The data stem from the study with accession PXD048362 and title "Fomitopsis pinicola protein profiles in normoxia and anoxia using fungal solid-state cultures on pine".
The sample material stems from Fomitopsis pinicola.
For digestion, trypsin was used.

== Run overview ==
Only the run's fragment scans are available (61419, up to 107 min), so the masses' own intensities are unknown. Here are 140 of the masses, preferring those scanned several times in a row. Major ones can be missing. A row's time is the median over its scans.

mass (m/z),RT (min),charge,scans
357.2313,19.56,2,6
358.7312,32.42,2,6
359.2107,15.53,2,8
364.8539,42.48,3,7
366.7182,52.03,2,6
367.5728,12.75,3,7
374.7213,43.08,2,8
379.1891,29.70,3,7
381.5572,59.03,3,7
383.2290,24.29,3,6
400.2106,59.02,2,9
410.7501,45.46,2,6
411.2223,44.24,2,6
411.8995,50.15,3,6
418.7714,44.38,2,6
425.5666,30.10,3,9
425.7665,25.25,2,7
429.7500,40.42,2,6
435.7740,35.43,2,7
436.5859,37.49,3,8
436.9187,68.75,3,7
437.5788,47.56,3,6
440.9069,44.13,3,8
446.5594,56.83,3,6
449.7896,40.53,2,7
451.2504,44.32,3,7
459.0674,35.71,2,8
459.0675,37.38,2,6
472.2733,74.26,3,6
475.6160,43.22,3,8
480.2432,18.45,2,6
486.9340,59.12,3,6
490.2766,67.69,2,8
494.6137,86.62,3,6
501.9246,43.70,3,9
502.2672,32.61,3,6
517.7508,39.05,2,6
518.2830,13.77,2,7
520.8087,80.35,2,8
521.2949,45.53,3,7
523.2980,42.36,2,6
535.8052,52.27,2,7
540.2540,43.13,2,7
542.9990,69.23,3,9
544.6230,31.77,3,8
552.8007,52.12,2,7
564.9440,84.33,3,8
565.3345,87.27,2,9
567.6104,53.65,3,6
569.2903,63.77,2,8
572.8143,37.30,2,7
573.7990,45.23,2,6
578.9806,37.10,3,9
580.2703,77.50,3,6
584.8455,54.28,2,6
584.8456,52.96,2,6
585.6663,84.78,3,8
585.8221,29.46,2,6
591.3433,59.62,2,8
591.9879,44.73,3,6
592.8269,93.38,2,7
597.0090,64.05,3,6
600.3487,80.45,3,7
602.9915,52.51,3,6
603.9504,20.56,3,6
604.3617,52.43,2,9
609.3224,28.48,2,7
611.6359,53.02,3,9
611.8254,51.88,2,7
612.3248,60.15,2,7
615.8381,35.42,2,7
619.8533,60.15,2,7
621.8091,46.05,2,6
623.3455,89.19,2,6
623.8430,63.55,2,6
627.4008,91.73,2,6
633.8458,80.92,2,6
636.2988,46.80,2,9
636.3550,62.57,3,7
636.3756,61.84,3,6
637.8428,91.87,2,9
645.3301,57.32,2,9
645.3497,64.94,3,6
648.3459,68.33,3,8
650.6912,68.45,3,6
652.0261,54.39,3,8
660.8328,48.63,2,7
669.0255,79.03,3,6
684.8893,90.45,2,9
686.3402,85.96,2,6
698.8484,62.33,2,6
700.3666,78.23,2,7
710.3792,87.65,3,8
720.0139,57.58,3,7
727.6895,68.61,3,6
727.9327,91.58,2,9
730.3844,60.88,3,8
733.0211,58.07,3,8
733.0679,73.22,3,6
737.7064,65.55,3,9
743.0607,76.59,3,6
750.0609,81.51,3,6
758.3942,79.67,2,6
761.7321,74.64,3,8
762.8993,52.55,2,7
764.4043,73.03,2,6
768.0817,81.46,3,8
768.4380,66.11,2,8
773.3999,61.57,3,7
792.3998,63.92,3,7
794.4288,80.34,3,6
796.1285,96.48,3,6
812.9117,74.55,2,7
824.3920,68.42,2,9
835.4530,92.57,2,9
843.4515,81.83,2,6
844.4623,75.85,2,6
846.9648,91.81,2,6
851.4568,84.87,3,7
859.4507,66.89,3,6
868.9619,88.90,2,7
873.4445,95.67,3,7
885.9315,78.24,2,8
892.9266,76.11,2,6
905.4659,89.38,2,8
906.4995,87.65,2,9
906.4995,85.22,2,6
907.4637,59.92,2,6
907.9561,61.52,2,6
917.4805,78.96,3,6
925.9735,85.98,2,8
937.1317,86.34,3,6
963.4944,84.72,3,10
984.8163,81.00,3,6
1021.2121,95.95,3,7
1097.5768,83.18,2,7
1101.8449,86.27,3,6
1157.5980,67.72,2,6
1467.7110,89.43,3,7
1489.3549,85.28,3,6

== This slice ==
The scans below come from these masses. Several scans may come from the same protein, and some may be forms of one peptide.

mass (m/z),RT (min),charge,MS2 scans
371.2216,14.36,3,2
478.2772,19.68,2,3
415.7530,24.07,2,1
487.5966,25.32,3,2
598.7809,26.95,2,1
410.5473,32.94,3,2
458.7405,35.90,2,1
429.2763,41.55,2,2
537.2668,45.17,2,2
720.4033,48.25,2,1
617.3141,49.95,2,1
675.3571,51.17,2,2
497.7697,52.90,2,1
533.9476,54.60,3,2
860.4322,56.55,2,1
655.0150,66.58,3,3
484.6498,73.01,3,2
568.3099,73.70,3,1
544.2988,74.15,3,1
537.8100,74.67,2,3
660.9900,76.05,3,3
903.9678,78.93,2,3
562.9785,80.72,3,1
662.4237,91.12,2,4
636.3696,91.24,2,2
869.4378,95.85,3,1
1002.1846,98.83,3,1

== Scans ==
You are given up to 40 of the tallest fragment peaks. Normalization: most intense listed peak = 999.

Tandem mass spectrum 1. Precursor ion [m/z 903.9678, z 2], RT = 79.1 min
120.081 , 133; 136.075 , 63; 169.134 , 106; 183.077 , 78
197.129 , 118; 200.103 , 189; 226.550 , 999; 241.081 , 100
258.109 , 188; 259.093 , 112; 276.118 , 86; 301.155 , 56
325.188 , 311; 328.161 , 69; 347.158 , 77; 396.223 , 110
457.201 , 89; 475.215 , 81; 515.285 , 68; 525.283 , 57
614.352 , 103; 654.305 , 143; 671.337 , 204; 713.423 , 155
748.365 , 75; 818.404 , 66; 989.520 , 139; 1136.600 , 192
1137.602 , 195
Shortlist:
1) LTGKDVVFEFPVQAQE	0.99
From: Cns1/TTC4 wheel domain-containing protein (FOMPIDRAFT_151062, S8ECR7, Fomitopsis schrenkii)
Matched peaks: 120.081 [imm(F)]; 197.129 [b2-H2O]; 200.103 [internal-QA]; 258.109 [y2-H2O]; 259.093 [y2-NH3]; 276.118 [y2]; 325.188 [internal-PVQ]; 328.161 [internal-QAQ]; 347.158 [y3]; 396.223 [internal-PVQA]; 457.201 [y4-H2O]; 475.215 [y4]; 515.285 [b5]; 614.352 [b6]; 654.305 [y6-NH3]; 671.337 [y6]; 713.423 [b7]; 818.404 [y7]; 989.520 [b9]; 1136.600 [b10]; 1137.602 [b10 13C]

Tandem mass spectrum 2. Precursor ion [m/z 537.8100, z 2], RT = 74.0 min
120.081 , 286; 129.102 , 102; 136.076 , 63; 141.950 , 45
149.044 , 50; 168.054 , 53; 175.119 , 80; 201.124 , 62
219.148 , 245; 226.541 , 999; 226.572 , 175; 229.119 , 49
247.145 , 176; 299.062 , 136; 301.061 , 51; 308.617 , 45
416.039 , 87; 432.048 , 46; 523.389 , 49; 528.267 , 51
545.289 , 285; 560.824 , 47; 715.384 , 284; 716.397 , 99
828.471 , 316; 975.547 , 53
Shortlist:
1) VFIGLPLC(+57.02)R	0.99
From: Cytochrome P450 (FOMPIDRAFT_1116288, S8EJC1, Fomitopsis schrenkii)
Matched peaks: 120.081 [imm(F)]; 175.119 [y1]; 219.148 [a2]; 247.145 [b2]; 528.267 [y4-NH3]; 545.289 [y4]; 715.384 [y6]; 828.471 [y7]; 975.547 [y8]

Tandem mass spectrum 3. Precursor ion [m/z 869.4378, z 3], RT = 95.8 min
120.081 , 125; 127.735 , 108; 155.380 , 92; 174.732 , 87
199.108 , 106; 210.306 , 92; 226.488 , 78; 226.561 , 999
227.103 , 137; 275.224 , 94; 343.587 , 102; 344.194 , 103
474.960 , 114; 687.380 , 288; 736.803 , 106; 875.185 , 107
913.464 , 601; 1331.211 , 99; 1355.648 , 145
Shortlist:
1) SAISSLLSPTFFPESEPEPSAVSAR	0.60
From: Sugar phosphate phosphatase (FOMPIDRAFT_1132343, S8DS56, Fomitopsis schrenkii), if the peptide is right
Matched peaks: 120.081 [imm(F)]; 344.194 [y7^2+]; 687.380 [y7]; 913.464 [y9]; 1355.648 [y13]

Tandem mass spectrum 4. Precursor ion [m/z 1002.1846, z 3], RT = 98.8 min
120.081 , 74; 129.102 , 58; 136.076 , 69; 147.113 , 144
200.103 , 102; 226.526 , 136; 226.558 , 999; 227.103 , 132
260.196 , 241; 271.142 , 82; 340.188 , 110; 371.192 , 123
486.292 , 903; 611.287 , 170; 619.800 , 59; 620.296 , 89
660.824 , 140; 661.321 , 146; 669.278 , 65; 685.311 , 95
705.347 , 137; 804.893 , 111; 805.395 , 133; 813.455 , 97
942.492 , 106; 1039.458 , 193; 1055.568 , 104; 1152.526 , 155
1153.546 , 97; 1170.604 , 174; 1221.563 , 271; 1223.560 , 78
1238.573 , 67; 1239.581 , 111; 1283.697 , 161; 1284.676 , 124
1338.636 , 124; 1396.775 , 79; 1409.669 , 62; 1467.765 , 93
Shortlist:
1) APTTPPDETEISVAQAIIDLENNVPELK	0.98
From: Cns1/TTC4 wheel domain-containing protein (FOMPIDRAFT_151062, S8ECR7, Fomitopsis schrenkii)
Matched peaks: 129.102 [y1-H2O]; 147.113 [y1]; 200.103 [internal-AQ]; 227.103 [internal-PE]; 260.196 [y2]; 271.142 [internal-AQA]; 340.188 [internal-PEL]; 371.192 [b4]; 486.292 [y4]; 813.455 [y7]; 942.492 [y8]; 1039.458 [b10]; 1055.568 [y9]; 1152.526 [b11]; 1170.604 [y10]; 1221.563 [b12-H2O]; 1239.581 [b12]; 1283.697 [y11]; 1338.636 [b13]; 1396.775 [y12]; 1409.669 [b14]

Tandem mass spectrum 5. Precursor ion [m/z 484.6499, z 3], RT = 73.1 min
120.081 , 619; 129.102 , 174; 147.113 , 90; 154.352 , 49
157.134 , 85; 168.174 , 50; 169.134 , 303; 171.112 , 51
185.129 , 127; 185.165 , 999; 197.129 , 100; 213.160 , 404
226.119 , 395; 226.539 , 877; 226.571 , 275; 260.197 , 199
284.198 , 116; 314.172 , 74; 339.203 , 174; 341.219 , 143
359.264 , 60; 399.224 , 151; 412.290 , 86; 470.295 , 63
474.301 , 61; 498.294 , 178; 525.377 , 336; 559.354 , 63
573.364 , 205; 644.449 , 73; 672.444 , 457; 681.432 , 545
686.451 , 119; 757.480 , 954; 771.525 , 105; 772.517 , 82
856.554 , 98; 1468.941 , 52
Shortlist:
1) KAIVIFVPVPQLK	0.99
From: Cns1/TTC4 wheel domain-containing protein (FOMPIDRAFT_151062, S8ECR7, Fomitopsis schrenkii)
Matched peaks: 120.081 [imm(F)]; 129.102 [y1-H2O]; 147.113 [y1]; 260.197 [y2]; 339.203 [internal-PQL]; 341.219 [y6^2+]; 412.290 [b4]; 525.377 [b5]; 644.449 [a6]; 672.444 [b6]; 681.432 [y6]
Probably co-isolated: LVAIVDVLK/2 at m/z 485.32, with 213.160 [b2]; 284.198 [b3]; 359.264 [y3]; 573.364 [y5]; 757.480 [y7]; 856.554 [y8]

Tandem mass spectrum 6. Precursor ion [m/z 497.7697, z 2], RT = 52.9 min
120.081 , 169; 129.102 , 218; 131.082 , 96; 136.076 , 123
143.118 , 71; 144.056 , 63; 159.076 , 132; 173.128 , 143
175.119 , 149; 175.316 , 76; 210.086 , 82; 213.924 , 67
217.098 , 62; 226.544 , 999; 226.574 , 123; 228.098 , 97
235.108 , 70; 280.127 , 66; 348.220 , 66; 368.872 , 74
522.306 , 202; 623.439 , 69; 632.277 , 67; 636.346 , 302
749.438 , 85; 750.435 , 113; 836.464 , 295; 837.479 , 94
Shortlist:
1) GTSLNFLSR	0.99
From: Uncharacterized protein (DAEQUDRAFT_808918, A0A165T5R7, Daedalea quercina)
Matched peaks: 120.081 [imm(F)]; 131.082 [a2]; 159.076 [b2]; 175.119 [y1]; 228.098 [b3-H2O]; 522.306 [y4]; 636.346 [y5]; 749.438 [y6]; 836.464 [y7]

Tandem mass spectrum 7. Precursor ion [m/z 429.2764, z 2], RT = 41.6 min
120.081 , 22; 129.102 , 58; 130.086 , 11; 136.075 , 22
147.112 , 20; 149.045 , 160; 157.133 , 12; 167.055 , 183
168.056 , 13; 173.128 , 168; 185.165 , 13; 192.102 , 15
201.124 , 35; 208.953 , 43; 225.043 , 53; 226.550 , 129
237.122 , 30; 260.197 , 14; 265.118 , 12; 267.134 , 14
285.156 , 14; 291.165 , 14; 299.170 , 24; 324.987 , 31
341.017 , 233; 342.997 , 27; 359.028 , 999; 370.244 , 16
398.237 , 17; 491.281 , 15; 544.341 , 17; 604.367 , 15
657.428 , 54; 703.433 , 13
Shortlist:
1) TVIANVLK	0.90
From: ATP synthase subunit 4 (FOMPIDRAFT_1026233, S8F615, Fomitopsis schrenkii)
Matched peaks: 129.102 [y1-H2O]; 130.086 [y1-NH3]; 147.112 [y1]; 173.128 [a2]; 201.124 [b2]; 260.197 [y2]; 370.244 [y7-NH3^2+]; 544.341 [y5]; 657.428 [y6]
Probably co-isolated: GVVLSLSGK/2 at m/z 430.27, with 291.165 [y3]; 491.281 [y5]; 604.367 [y6]; 703.433 [y7]

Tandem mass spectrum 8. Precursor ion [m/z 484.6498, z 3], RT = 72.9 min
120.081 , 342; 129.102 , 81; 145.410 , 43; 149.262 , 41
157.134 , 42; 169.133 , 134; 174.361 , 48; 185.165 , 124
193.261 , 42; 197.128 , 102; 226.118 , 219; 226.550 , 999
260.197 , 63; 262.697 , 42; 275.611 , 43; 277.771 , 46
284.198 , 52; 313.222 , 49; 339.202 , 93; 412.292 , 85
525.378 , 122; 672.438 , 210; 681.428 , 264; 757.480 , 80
The same precursor as scan 5 and at about the same time. The peaks in common include scan 5's b4, b5, b6, y2 and y6.
Shortlist:
1) KAIVIFVPVPQLK	0.99
From: Cns1/TTC4 wheel domain-containing protein (FOMPIDRAFT_151062, S8ECR7, Fomitopsis schrenkii)
Matched peaks: 120.081 [imm(F)]; 129.102 [y1-H2O]; 260.197 [y2]; 284.198 [internal-AIV]; 313.222 [b3]; 339.202 [internal-PQL]; 412.292 [b4]; 525.378 [b5]; 672.438 [b6]; 681.428 [y6]

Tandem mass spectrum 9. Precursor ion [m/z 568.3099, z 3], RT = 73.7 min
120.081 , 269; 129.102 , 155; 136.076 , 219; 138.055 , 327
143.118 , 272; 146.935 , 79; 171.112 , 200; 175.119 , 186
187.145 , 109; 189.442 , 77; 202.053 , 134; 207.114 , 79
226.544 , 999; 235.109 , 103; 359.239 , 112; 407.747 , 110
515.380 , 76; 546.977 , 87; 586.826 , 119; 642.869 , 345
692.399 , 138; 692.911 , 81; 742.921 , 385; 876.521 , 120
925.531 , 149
Shortlist:
1) AM(+15.99)TVIELDRIADAIR	0.90
From: DUF1688-domain-containing protein (FOMPIDRAFT_1121350, S8FHM0, Fomitopsis schrenkii)
Matched peaks: 175.119 [y1]; 359.239 [y3]; 407.747 [y7^2+]; 546.977 [p-CH4SO^3+]; 642.869 [y11^2+]; 692.399 [y12^2+]; 742.921 [y13^2+]

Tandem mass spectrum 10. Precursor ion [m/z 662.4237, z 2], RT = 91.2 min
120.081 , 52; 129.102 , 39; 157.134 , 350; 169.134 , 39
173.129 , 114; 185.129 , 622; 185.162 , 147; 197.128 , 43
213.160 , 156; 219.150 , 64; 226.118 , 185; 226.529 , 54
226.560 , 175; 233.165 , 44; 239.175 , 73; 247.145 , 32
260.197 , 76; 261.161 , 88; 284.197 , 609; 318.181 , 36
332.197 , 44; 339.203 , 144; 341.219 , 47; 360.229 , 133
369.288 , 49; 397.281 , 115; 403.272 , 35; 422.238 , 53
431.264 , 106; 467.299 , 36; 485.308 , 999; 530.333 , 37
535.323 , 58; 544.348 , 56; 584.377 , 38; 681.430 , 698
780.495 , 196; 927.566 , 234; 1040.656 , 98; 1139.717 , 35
Relative to scan 8, the neutral mass is about 128.09 Da lighter. Shared peaks include scan 8's y2 and y6. Shifted by that mass: that scan's b3 to 185.129 (b2 here), b4 to 284.197 (b3 here), b5 to 397.281 (b4 here), b6 to 544.348 (b5 here).
Shortlist:
1) AIVIFVPVPQLK	0.99
From: Cns1/TTC4 wheel domain-containing protein (FOMPIDRAFT_151062, S8ECR7, Fomitopsis schrenkii)
Matched peaks: 120.081 [imm(F)]; 129.102 [y1-H2O]; 157.134 [a2]; 169.134 [internal-VP-CO]; 185.129 [b2]; 197.128 [internal-VP]; 213.160 [internal-IV]; 219.150 [internal-FV-CO]; 226.118 [internal-PQ]; 233.165 [internal-IF-CO]; 247.145 [internal-FV]; 260.197 [y2]; 261.161 [internal-IF]; 284.197 [b3]; 339.203 [internal-PQL]; 341.219 [y6^2+]; 360.229 [internal-VIF]; 369.288 [a4]; 397.281 [b4]; 422.238 [internal-PVPQ]; 467.299 [y4-H2O]; 485.308 [y4]; 535.323 [internal-PVPQL]; 544.348 [b5]; 584.377 [y5]; 681.430 [y6]; 780.495 [y7]; 927.566 [y8]; 1040.656 [y9]; 1139.717 [y10]

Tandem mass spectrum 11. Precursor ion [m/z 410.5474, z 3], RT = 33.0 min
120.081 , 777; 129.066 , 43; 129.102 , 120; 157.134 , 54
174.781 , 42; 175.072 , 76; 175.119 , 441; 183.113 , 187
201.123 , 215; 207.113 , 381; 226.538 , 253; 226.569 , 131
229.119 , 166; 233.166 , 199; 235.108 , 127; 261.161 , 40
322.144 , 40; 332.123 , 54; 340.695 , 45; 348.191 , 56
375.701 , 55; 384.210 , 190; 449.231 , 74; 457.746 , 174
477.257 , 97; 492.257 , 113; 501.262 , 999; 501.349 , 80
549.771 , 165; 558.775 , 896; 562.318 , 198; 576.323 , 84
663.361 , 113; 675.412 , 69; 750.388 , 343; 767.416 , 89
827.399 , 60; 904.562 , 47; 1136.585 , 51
Shortlist:
1) LDSFSSVYRR	0.99
From: Cns1/TTC4 wheel domain-containing protein (FOMPIDRAFT_151062, S8ECR7, Fomitopsis schrenkii)
Matched peaks: 120.081 [imm(F)]; 175.072 [internal-SS]; 175.119 [y1]; 201.123 [a2]; 207.113 [internal-SF-CO]; 229.119 [b2]; 235.108 [internal-SF]; 340.695 [y5^2+]; 375.701 [y6-NH3^2+]; 384.210 [y6^2+]; 449.231 [y7-NH3^2+]; 457.746 [y7^2+]; 477.257 [y3-NH3]; 492.257 [y8-H2O^2+]; 501.262 [y8^2+]; 549.771 [y9-H2O^2+]; 558.775 [y9^2+]; 576.323 [y4-NH3]; 663.361 [y5-NH3]; 750.388 [y6-NH3]; 767.416 [y6]

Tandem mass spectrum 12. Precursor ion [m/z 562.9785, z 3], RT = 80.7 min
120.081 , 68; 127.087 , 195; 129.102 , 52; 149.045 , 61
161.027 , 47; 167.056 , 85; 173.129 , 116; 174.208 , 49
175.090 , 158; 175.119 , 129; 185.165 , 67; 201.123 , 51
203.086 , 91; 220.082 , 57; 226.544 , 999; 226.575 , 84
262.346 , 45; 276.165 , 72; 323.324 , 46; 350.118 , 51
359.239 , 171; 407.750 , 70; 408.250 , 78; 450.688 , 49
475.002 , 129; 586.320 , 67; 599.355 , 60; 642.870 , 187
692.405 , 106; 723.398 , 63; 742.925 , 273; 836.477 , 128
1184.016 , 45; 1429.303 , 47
Against scan 9, the neutral mass is about 15.99 Da lighter. The peaks in common include that scan's y1, y3, y7^2+, y11^2+, y12^2+ and y13^2+.
Shortlist:
1) AMTVIELDRIADAIR	0.99
From: DUF1688-domain-containing protein (FOMPIDRAFT_1121350, S8FHM0, Fomitopsis schrenkii)
Matched peaks: 175.090 [a2]; 175.119 [y1]; 203.086 [b2]; 359.239 [y3]; 407.750 [y7^2+]; 586.320 [y10^2+]; 642.870 [y11^2+]; 692.405 [y12^2+]; 742.925 [y13^2+]

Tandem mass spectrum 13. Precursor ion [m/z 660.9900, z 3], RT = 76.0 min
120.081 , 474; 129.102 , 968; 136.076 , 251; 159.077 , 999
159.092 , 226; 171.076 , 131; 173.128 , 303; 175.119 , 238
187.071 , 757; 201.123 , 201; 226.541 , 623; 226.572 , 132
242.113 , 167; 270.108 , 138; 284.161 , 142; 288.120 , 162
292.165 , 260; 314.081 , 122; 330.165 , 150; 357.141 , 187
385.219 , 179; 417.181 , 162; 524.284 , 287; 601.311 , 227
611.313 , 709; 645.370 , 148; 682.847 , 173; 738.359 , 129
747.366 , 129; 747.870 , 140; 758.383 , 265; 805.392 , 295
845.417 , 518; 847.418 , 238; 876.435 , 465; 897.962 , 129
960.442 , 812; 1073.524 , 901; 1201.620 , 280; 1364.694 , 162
Shortlist:
1) DATSLEYKLDSFSSVYR	0.99
From: Cns1/TTC4 wheel domain-containing protein (FOMPIDRAFT_151062, S8ECR7, Fomitopsis schrenkii)
Matched peaks: 120.081 [imm(F)]; 136.076 [imm(Y)]; 159.077 [a2]; 173.128 [internal-SL-CO]; 175.119 [y1]; 187.071 [b2]; 201.123 [internal-SL]; 270.108 [b3-H2O]; 288.120 [b3]; 292.165 [internal-YK]; 330.165 [internal-SLE]; 357.141 [b4-H2O]; 524.284 [y4]; 601.311 [y10^2+]; 611.313 [y5]; 682.847 [y11^2+]; 738.359 [y12-H2O^2+]; 747.366 [y12^2+]; 747.870 [y12^2+ 13C]; 758.383 [y6]; 845.417 [y7]; 847.418 [y14^2+]; 960.442 [y8]; 1073.524 [y9]; 1201.620 [y10]; 1364.694 [y11]

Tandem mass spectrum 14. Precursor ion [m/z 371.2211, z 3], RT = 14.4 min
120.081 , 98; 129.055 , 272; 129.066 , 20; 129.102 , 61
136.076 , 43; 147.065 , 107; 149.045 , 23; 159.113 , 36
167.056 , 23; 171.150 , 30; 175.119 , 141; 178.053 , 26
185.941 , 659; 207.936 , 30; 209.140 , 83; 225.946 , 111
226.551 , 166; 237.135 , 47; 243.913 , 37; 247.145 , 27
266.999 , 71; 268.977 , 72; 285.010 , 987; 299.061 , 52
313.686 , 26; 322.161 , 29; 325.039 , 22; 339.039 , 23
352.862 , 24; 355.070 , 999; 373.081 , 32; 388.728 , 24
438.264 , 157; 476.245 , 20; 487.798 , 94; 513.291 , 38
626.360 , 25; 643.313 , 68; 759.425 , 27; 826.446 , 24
Shortlist:
1) HVVFVAQRR	0.90
From: Cns1/TTC4 wheel domain-containing protein (FOMPIDRAFT_151062, S8ECR7, Fomitopsis schrenkii)
Matched peaks: 120.081 [imm(F)]; 175.119 [y1]; 209.140 [a2]; 237.135 [b2]; 388.728 [y6^2+]; 438.264 [y7^2+]; 487.798 [y8^2+]; 513.291 [y4-NH3]; 759.425 [y6-NH3]

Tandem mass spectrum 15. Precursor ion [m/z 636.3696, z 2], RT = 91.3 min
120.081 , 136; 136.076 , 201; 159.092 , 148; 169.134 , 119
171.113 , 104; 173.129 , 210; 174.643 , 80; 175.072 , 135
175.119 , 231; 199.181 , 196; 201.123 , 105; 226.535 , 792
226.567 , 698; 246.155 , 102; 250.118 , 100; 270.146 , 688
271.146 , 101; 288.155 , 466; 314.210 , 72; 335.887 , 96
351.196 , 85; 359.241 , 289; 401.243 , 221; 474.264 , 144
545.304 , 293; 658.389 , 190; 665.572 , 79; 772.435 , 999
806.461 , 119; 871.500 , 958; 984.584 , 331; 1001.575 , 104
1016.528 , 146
Shortlist:
1) SSLLVNLADALR	0.99
From: DUF1688-domain-containing protein (FOMPIDRAFT_1121350, S8FHM0, Fomitopsis schrenkii)
Matched peaks: 173.129 [internal-SL-CO]; 175.072 [b2]; 175.119 [y1]; 201.123 [internal-SL]; 270.146 [b3-H2O]; 288.155 [b3]; 314.210 [internal-SLL]; 359.241 [y3]; 401.243 [b4]; 474.264 [y4]; 545.304 [y5]; 658.389 [y6]; 772.435 [y7]; 871.500 [y8]; 984.584 [y9]

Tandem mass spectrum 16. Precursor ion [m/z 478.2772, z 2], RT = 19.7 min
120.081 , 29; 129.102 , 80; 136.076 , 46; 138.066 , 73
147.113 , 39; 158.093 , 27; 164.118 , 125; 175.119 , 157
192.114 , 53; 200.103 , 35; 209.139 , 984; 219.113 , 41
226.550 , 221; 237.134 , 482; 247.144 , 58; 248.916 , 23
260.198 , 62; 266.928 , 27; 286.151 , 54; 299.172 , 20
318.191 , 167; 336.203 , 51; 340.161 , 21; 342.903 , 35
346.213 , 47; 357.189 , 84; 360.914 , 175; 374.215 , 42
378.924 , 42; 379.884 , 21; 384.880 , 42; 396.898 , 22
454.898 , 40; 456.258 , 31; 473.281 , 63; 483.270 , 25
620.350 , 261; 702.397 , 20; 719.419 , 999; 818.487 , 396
Shortlist:
1) HVVFVAQR	0.99
From: Cns1/TTC4 wheel domain-containing protein (FOMPIDRAFT_151062, S8ECR7, Fomitopsis schrenkii)
Matched peaks: 120.081 [imm(F)]; 158.093 [y1-NH3]; 175.119 [y1]; 200.103 [internal-AQ]; 209.139 [a2]; 237.134 [b2]; 247.144 [internal-VF]; 286.151 [y2-NH3]; 299.172 [internal-VAQ]; 318.191 [b3-H2O]; 336.203 [b3]; 346.213 [internal-VVF]; 357.189 [y3-NH3]; 374.215 [y3]; 456.258 [y4-NH3]; 473.281 [y4]; 483.270 [b4]; 620.350 [y5]; 702.397 [y6-NH3]; 719.419 [y6]; 818.487 [y7]

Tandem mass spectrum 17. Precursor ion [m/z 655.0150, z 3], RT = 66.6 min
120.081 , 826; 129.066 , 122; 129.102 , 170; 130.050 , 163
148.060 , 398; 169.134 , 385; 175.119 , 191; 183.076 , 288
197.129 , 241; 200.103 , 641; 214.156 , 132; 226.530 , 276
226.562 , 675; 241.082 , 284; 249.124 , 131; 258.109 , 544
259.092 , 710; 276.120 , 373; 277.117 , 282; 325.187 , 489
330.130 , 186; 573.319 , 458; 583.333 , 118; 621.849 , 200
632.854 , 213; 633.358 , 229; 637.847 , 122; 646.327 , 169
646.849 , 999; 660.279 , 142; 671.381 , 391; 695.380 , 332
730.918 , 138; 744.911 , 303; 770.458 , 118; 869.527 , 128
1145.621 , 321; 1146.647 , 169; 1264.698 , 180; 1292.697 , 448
Compared with scan 1, this peptide measures about 156.10 Da heavier. The peaks in common include that scan's y2. Shifted by that mass: that scan's b5 to 671.381 (b6 here), b6 to 770.458 (b7 here), b7 to 869.527 (b8 here), b9 to 1145.621 (b10 here), b10 to 1292.697 (b11 here).
Shortlist:
1) RLTGKDVVFEFPVQAQE	0.99
From: Cns1/TTC4 wheel domain-containing protein (FOMPIDRAFT_151062, S8ECR7, Fomitopsis schrenkii)
Matched peaks: 120.081 [imm(F)]; 130.050 [y1-H2O]; 148.060 [y1]; 169.134 [internal-PV-CO]; 197.129 [internal-PV]; 200.103 [internal-QA]; 249.124 [internal-FE-CO]; 258.109 [y2-H2O]; 259.092 [y2-NH3]; 276.120 [y2]; 277.117 [internal-FE]; 325.187 [internal-PVQ]; 330.130 [y3-NH3]; 573.319 [b10^2+]; 637.847 [b11-H2O^2+]; 646.849 [b11^2+]; 671.381 [b6]; 695.380 [b12^2+]; 744.911 [b13^2+]; 770.458 [b7]; 869.527 [b8]; 1145.621 [b10]; 1264.698 [a11]; 1292.697 [b11]

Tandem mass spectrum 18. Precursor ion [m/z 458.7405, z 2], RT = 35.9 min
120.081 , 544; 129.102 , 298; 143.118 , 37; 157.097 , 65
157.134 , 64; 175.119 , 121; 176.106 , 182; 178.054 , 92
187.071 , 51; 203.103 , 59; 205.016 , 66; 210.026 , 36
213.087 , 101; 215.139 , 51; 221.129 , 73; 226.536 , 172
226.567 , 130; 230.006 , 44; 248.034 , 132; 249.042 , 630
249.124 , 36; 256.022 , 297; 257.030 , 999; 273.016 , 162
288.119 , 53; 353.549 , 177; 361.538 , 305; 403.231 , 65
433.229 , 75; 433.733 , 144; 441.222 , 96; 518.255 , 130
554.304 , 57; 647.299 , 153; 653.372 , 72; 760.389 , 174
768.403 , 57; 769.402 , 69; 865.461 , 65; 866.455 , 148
Shortlist:
1) GVLEDVER	0.99
From: DUF155 domain-containing protein (FOMPIDRAFT_1023730, S8FGT2, Fomitopsis schrenkii)
Matched peaks: 129.102 [a2]; 157.097 [b2]; 175.119 [y1]; 403.231 [y3]; 518.255 [y4]; 647.299 [y5]; 760.389 [y6]
Probably co-isolated: FTEGAPDVLHER/3 at m/z 457.56, with 249.124 [b2]; 441.222 [y3]; 554.304 [y4]; 653.372 [y5]; 768.403 [y6]

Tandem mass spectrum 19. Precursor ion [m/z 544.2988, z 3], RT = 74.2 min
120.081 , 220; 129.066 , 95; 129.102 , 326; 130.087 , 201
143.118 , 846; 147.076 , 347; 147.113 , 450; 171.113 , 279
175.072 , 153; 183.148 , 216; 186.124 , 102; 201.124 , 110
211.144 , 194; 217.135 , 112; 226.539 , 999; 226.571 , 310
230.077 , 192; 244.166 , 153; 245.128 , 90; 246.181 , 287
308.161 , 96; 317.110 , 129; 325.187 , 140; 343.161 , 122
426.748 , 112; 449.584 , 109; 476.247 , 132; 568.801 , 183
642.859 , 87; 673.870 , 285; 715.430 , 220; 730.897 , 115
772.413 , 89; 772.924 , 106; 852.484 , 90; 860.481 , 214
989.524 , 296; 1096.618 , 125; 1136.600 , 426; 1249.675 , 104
Shortlist: no reliable match

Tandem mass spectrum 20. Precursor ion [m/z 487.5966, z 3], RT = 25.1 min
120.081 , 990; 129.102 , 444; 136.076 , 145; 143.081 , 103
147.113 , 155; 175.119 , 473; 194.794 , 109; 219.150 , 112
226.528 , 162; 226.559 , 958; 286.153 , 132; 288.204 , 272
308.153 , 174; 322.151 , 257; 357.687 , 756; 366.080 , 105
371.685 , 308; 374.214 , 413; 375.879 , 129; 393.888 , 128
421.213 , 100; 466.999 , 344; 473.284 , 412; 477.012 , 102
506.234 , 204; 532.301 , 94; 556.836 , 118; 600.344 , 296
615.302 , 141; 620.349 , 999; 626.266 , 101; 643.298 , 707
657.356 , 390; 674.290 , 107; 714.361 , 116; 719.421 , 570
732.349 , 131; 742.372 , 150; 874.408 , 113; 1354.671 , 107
Relative to scan 16, the neutral mass is about 505.23 Da heavier. Shared peaks include scan 16's y1, y3, y4, y5 and y6. Moved by the same mass: scan 16's b2 to 742.372 (b6 here).
Shortlist:
1) FSDRHVVFVAQR	0.99
From: Cns1/TTC4 wheel domain-containing protein (FOMPIDRAFT_151062, S8ECR7, Fomitopsis schrenkii)
Matched peaks: 120.081 [imm(F)]; 175.119 [y1]; 286.153 [y2-NH3]; 322.151 [b5^2+]; 371.685 [b6^2+]; 374.214 [y3]; 421.213 [b7^2+]; 473.284 [y4]; 506.234 [b4]; 615.302 [a5]; 620.349 [y5]; 626.266 [b5-NH3]; 643.298 [b5]; 657.356 [y11^2+]; 719.421 [y6]; 742.372 [b6]

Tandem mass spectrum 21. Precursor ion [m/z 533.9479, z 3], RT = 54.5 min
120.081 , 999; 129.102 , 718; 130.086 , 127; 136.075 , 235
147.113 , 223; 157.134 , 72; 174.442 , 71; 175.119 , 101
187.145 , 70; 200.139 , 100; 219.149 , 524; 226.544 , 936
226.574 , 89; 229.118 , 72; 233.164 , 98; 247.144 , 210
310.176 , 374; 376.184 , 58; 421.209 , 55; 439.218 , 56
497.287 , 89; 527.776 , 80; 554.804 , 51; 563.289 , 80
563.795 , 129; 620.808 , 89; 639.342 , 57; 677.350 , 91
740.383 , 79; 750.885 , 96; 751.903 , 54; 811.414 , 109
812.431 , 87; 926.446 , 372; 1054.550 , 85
Shortlist:
1) VFLDAKDATSLEYK	0.99
From: Cns1/TTC4 wheel domain-containing protein (FOMPIDRAFT_151062, S8ECR7, Fomitopsis schrenkii)
Matched peaks: 120.081 [imm(F)]; 129.102 [y1-H2O]; 130.086 [y1-NH3]; 136.075 [imm(Y)]; 147.113 [y1]; 200.139 [internal-AK]; 219.149 [a2]; 229.118 [internal-LD]; 247.144 [b2]; 310.176 [y2]; 376.184 [internal-FLD]; 421.209 [y3-H2O]; 439.218 [y3]; 527.776 [y9^2+]; 563.289 [y10^2+]; 620.808 [y11^2+]; 639.342 [y5]; 677.350 [y12^2+]; 740.383 [y6]; 750.885 [y13^2+]; 811.414 [y7]; 926.446 [y8]; 1054.550 [y9]

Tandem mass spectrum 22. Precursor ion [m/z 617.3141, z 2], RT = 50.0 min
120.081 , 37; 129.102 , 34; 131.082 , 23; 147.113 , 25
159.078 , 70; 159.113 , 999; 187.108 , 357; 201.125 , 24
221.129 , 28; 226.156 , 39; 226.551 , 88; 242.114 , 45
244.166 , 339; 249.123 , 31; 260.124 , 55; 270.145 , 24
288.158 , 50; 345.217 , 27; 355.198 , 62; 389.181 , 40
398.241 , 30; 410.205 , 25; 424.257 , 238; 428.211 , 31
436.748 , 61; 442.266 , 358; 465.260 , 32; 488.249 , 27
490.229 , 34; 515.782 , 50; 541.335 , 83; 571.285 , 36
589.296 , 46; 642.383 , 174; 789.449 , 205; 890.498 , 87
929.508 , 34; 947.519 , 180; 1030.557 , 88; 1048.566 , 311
Shortlist:
1) VSTPPAYASDPK via the M+1 peak	0.35
From: Uncharacterized protein (DAEQUDRAFT_808918, A0A165T5R7, Daedalea quercina), if the peptide is right
Matched peaks: 129.102 [y1-H2O]; 131.082 [internal-AS-CO]; 147.113 [y1]; 159.078 [internal-AS]; 159.113 [a2]; 187.108 [b2]; 226.156 [y2-H2O]; 244.166 [y2]; 270.145 [b3-H2O]; 288.158 [b3]; 428.211 [y4-H2O]; 490.229 [internal-PAYAS]

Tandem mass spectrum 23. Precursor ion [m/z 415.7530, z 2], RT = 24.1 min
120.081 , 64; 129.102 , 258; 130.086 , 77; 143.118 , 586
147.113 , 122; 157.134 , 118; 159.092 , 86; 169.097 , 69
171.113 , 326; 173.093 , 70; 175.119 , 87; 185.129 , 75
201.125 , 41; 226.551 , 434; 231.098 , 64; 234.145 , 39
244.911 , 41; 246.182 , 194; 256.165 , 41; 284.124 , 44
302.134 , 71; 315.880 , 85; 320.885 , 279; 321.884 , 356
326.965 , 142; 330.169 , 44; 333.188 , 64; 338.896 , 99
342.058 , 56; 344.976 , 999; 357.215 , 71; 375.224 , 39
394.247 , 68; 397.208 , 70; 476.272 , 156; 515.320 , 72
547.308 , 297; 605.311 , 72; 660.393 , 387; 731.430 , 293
Shortlist:
1) VALATEVK	0.99
From: ATP synthase subunit 4 (FOMPIDRAFT_1026233, S8F615, Fomitopsis schrenkii)
Matched peaks: 129.102 [y1-H2O]; 130.086 [y1-NH3]; 143.118 [a2]; 147.113 [y1]; 171.113 [b2]; 246.182 [y2]; 256.165 [internal-ALA]; 284.124 [internal-ATE-H2O]; 302.134 [internal-ATE]; 357.215 [y3-H2O]; 375.224 [y3]; 476.272 [y4]; 547.308 [y5]; 660.393 [y6]; 731.430 [y7]

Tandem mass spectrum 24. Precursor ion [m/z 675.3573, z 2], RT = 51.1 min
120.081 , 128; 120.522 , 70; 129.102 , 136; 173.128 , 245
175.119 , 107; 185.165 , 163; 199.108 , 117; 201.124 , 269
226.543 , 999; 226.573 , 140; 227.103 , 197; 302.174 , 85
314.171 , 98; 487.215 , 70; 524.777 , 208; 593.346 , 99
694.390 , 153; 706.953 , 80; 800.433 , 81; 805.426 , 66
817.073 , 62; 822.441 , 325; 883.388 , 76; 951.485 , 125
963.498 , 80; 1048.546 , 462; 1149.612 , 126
Shortlist:
1) SLTPEQTAAYLR	0.99
From: DUF1688-domain-containing protein (FOMPIDRAFT_1121350, S8FHM0, Fomitopsis schrenkii)
Matched peaks: 173.128 [a2]; 175.119 [y1]; 199.108 [internal-TP]; 201.124 [b2]; 227.103 [internal-PE]; 302.174 [b3]; 524.777 [y9^2+]; 593.346 [y5]; 694.390 [y6]; 805.426 [y7-NH3]; 822.441 [y7]; 951.485 [y8]; 1048.546 [y9]; 1149.612 [y10]

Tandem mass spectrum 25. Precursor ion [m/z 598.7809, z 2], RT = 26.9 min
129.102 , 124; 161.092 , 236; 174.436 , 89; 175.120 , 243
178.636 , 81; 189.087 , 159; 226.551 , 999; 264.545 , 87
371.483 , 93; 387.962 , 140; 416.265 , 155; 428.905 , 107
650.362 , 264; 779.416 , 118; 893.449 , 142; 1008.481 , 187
Shortlist:
1) TSDNESFAAVR	0.99
From: cystathionine beta-synthase (FOMPIDRAFT_1023630, S8EBL8, Fomitopsis schrenkii)
Matched peaks: 161.092 [a2]; 175.120 [y1]; 189.087 [b2]; 416.265 [y4]; 650.362 [y6]; 779.416 [y7]; 893.449 [y8]; 1008.481 [y9]

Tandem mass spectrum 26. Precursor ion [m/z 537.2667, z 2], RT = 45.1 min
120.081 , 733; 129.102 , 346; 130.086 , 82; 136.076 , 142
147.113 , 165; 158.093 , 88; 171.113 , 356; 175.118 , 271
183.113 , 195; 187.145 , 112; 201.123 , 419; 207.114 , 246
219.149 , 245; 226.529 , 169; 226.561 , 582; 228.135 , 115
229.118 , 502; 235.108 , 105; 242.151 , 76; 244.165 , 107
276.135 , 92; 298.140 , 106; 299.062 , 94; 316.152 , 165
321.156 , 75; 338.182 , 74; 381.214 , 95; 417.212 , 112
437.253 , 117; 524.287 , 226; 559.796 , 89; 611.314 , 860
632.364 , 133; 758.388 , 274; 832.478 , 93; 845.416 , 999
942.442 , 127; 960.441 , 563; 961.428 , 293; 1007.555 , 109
Against scan 11, the neutral mass is about 156.10 Da lighter. Recurring here: scan 11's b2 and y1. Shifted by that mass: scan 11's y6 to 611.314 (y5 here).
Shortlist:
1) LDSFSSVYR	0.99
From: Cns1/TTC4 wheel domain-containing protein (FOMPIDRAFT_151062, S8ECR7, Fomitopsis schrenkii)
Matched peaks: 120.081 [imm(F)]; 136.076 [imm(Y)]; 158.093 [y1-NH3]; 175.118 [y1]; 201.123 [a2]; 207.114 [internal-SF-CO]; 229.118 [b2]; 235.108 [internal-SF]; 298.140 [b3-H2O]; 316.152 [b3]; 321.156 [y2-NH3]; 338.182 [y2]; 437.253 [y3]; 524.287 [y4]; 611.314 [y5]; 758.388 [y6]; 845.416 [y7]; 942.442 [y8-H2O]; 960.441 [y8]

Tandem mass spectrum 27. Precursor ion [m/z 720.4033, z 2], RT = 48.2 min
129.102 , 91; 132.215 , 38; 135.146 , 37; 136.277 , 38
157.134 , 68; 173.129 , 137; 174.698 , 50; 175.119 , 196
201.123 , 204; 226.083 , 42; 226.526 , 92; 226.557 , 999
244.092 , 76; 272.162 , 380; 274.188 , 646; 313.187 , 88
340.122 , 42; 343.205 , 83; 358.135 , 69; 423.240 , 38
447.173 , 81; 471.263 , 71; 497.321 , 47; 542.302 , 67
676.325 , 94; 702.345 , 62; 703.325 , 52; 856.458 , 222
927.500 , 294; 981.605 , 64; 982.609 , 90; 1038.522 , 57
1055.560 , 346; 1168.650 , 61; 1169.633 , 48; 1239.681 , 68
Shortlist:
1) SIAIQASNLAQAPR	0.99
From: PITH domain-containing protein (FOMPIDRAFT_100997, S8FUB5, Fomitopsis schrenkii)
Matched peaks: 173.129 [a2]; 175.119 [y1]; 201.123 [b2]; 272.162 [b3]; 313.187 [internal-AIQ]; 343.205 [y3]; 471.263 [y4]; 542.302 [y5]; 856.458 [y8]; 927.500 [y9]; 1038.522 [y10-NH3]; 1055.560 [y10]; 1168.650 [b12]; 1239.681 [y12]

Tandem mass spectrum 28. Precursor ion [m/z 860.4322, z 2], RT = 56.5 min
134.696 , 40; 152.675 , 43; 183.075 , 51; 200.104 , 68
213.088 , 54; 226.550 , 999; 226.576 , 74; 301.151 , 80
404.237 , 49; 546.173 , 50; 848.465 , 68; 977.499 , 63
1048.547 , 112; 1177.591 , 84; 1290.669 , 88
Shortlist:
1) ETAQLEAEAFVQQQK	0.90
From: ATP synthase subunit 4 (FOMPIDRAFT_1026233, S8F615, Fomitopsis schrenkii)
Matched peaks: 213.088 [b2-H2O]; 301.151 [internal-TAQ]; 848.465 [y7]; 977.499 [y8]; 1048.547 [y9]; 1177.591 [y10]; 1290.669 [y11]

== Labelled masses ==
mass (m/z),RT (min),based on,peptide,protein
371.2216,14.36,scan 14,HVVFVAQRR,Cns1/TTC4 wheel domain-containing protein (S8ECR7)
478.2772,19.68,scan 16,HVVFVAQR,Cns1/TTC4 wheel domain-containing protein (S8ECR7)
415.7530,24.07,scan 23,VALATEVK,ATP synthase subunit 4 (S8F615)
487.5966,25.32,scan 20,FSDRHVVFVAQR,Cns1/TTC4 wheel domain-containing protein (S8ECR7)
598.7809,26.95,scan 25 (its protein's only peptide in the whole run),TSDNESFAAVR,cystathionine beta-synthase (S8EBL8) (rests on one peptide)
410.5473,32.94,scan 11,LDSFSSVYRR,Cns1/TTC4 wheel domain-containing protein (S8ECR7)
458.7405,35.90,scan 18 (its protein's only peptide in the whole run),GVLEDVER,DUF155 domain-containing protein (S8FGT2) (rests on one peptide)
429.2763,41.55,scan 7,TVIANVLK,ATP synthase subunit 4 (S8F615)
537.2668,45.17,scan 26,LDSFSSVYR,Cns1/TTC4 wheel domain-containing protein (S8ECR7)
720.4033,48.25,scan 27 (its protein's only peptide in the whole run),SIAIQASNLAQAPR,PITH domain-containing protein (S8FUB5) (rests on one peptide)
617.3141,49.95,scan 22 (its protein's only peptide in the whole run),VSTPPAYASDPK via the M+1 peak (only a guess),"Uncharacterized protein (A0A165T5R7), if the peptide is right (rests on one peptide)"
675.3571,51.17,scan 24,SLTPEQTAAYLR,DUF1688-domain-containing protein (S8FHM0)
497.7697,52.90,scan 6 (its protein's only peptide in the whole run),GTSLNFLSR,Uncharacterized protein (A0A165T5R7) (rests on one peptide)
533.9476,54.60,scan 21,VFLDAKDATSLEYK,Cns1/TTC4 wheel domain-containing protein (S8ECR7)
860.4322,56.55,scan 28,ETAQLEAEAFVQQQK,ATP synthase subunit 4 (S8F615)
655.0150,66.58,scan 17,RLTGKDVVFEFPVQAQE,Cns1/TTC4 wheel domain-containing protein (S8ECR7)
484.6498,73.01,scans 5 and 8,KAIVIFVPVPQLK,Cns1/TTC4 wheel domain-containing protein (S8ECR7)
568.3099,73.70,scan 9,AM(+15.99)TVIELDRIADAIR,DUF1688-domain-containing protein (S8FHM0)
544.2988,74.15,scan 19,no label,-
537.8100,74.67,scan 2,VFIGLPLC(+57.02)R,Cytochrome P450 (S8EJC1)
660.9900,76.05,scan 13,DATSLEYKLDSFSSVYR,Cns1/TTC4 wheel domain-containing protein (S8ECR7)
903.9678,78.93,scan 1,LTGKDVVFEFPVQAQE,Cns1/TTC4 wheel domain-containing protein (S8ECR7)
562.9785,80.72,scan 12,AMTVIELDRIADAIR,DUF1688-domain-containing protein (S8FHM0)
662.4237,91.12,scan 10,AIVIFVPVPQLK,Cns1/TTC4 wheel domain-containing protein (S8ECR7)
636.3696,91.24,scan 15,SSLLVNLADALR,DUF1688-domain-containing protein (S8FHM0)
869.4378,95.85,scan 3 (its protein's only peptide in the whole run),SAISSLLSPTFFPESEPEPSAVSAR (uncertain),"Sugar phosphate phosphatase (S8DS56), if the peptide is right (rests on one peptide)"
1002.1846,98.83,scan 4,APTTPPDETEISVAQAIIDLENNVPELK,Cns1/TTC4 wheel domain-containing protein (S8ECR7)

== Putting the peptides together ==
- Scans 1, 4, 5, 8, 10, 11, 13, 14, 16, 17, 20, 21 and 26: 12 peptides of Cns1/TTC4 wheel domain-containing protein (FOMPIDRAFT_151062, S8ECR7, Fomitopsis schrenkii). These scans cover residues 364-391, 412-424, 441-453 and 508-547 of its 547 residues.
- Scans 7, 23 and 28: 3 peptides of ATP synthase subunit 4 (FOMPIDRAFT_1026233, S8F615, Fomitopsis schrenkii). These scans cover residues 161-183 and 207-214 of its 242 residues.
- Scans 9, 12, 15 and 24: 3 peptides of DUF1688-domain-containing protein (FOMPIDRAFT_1121350, S8FHM0, Fomitopsis schrenkii). These scans cover residues 6-17, 199-210 and 375-389 of its 438 residues.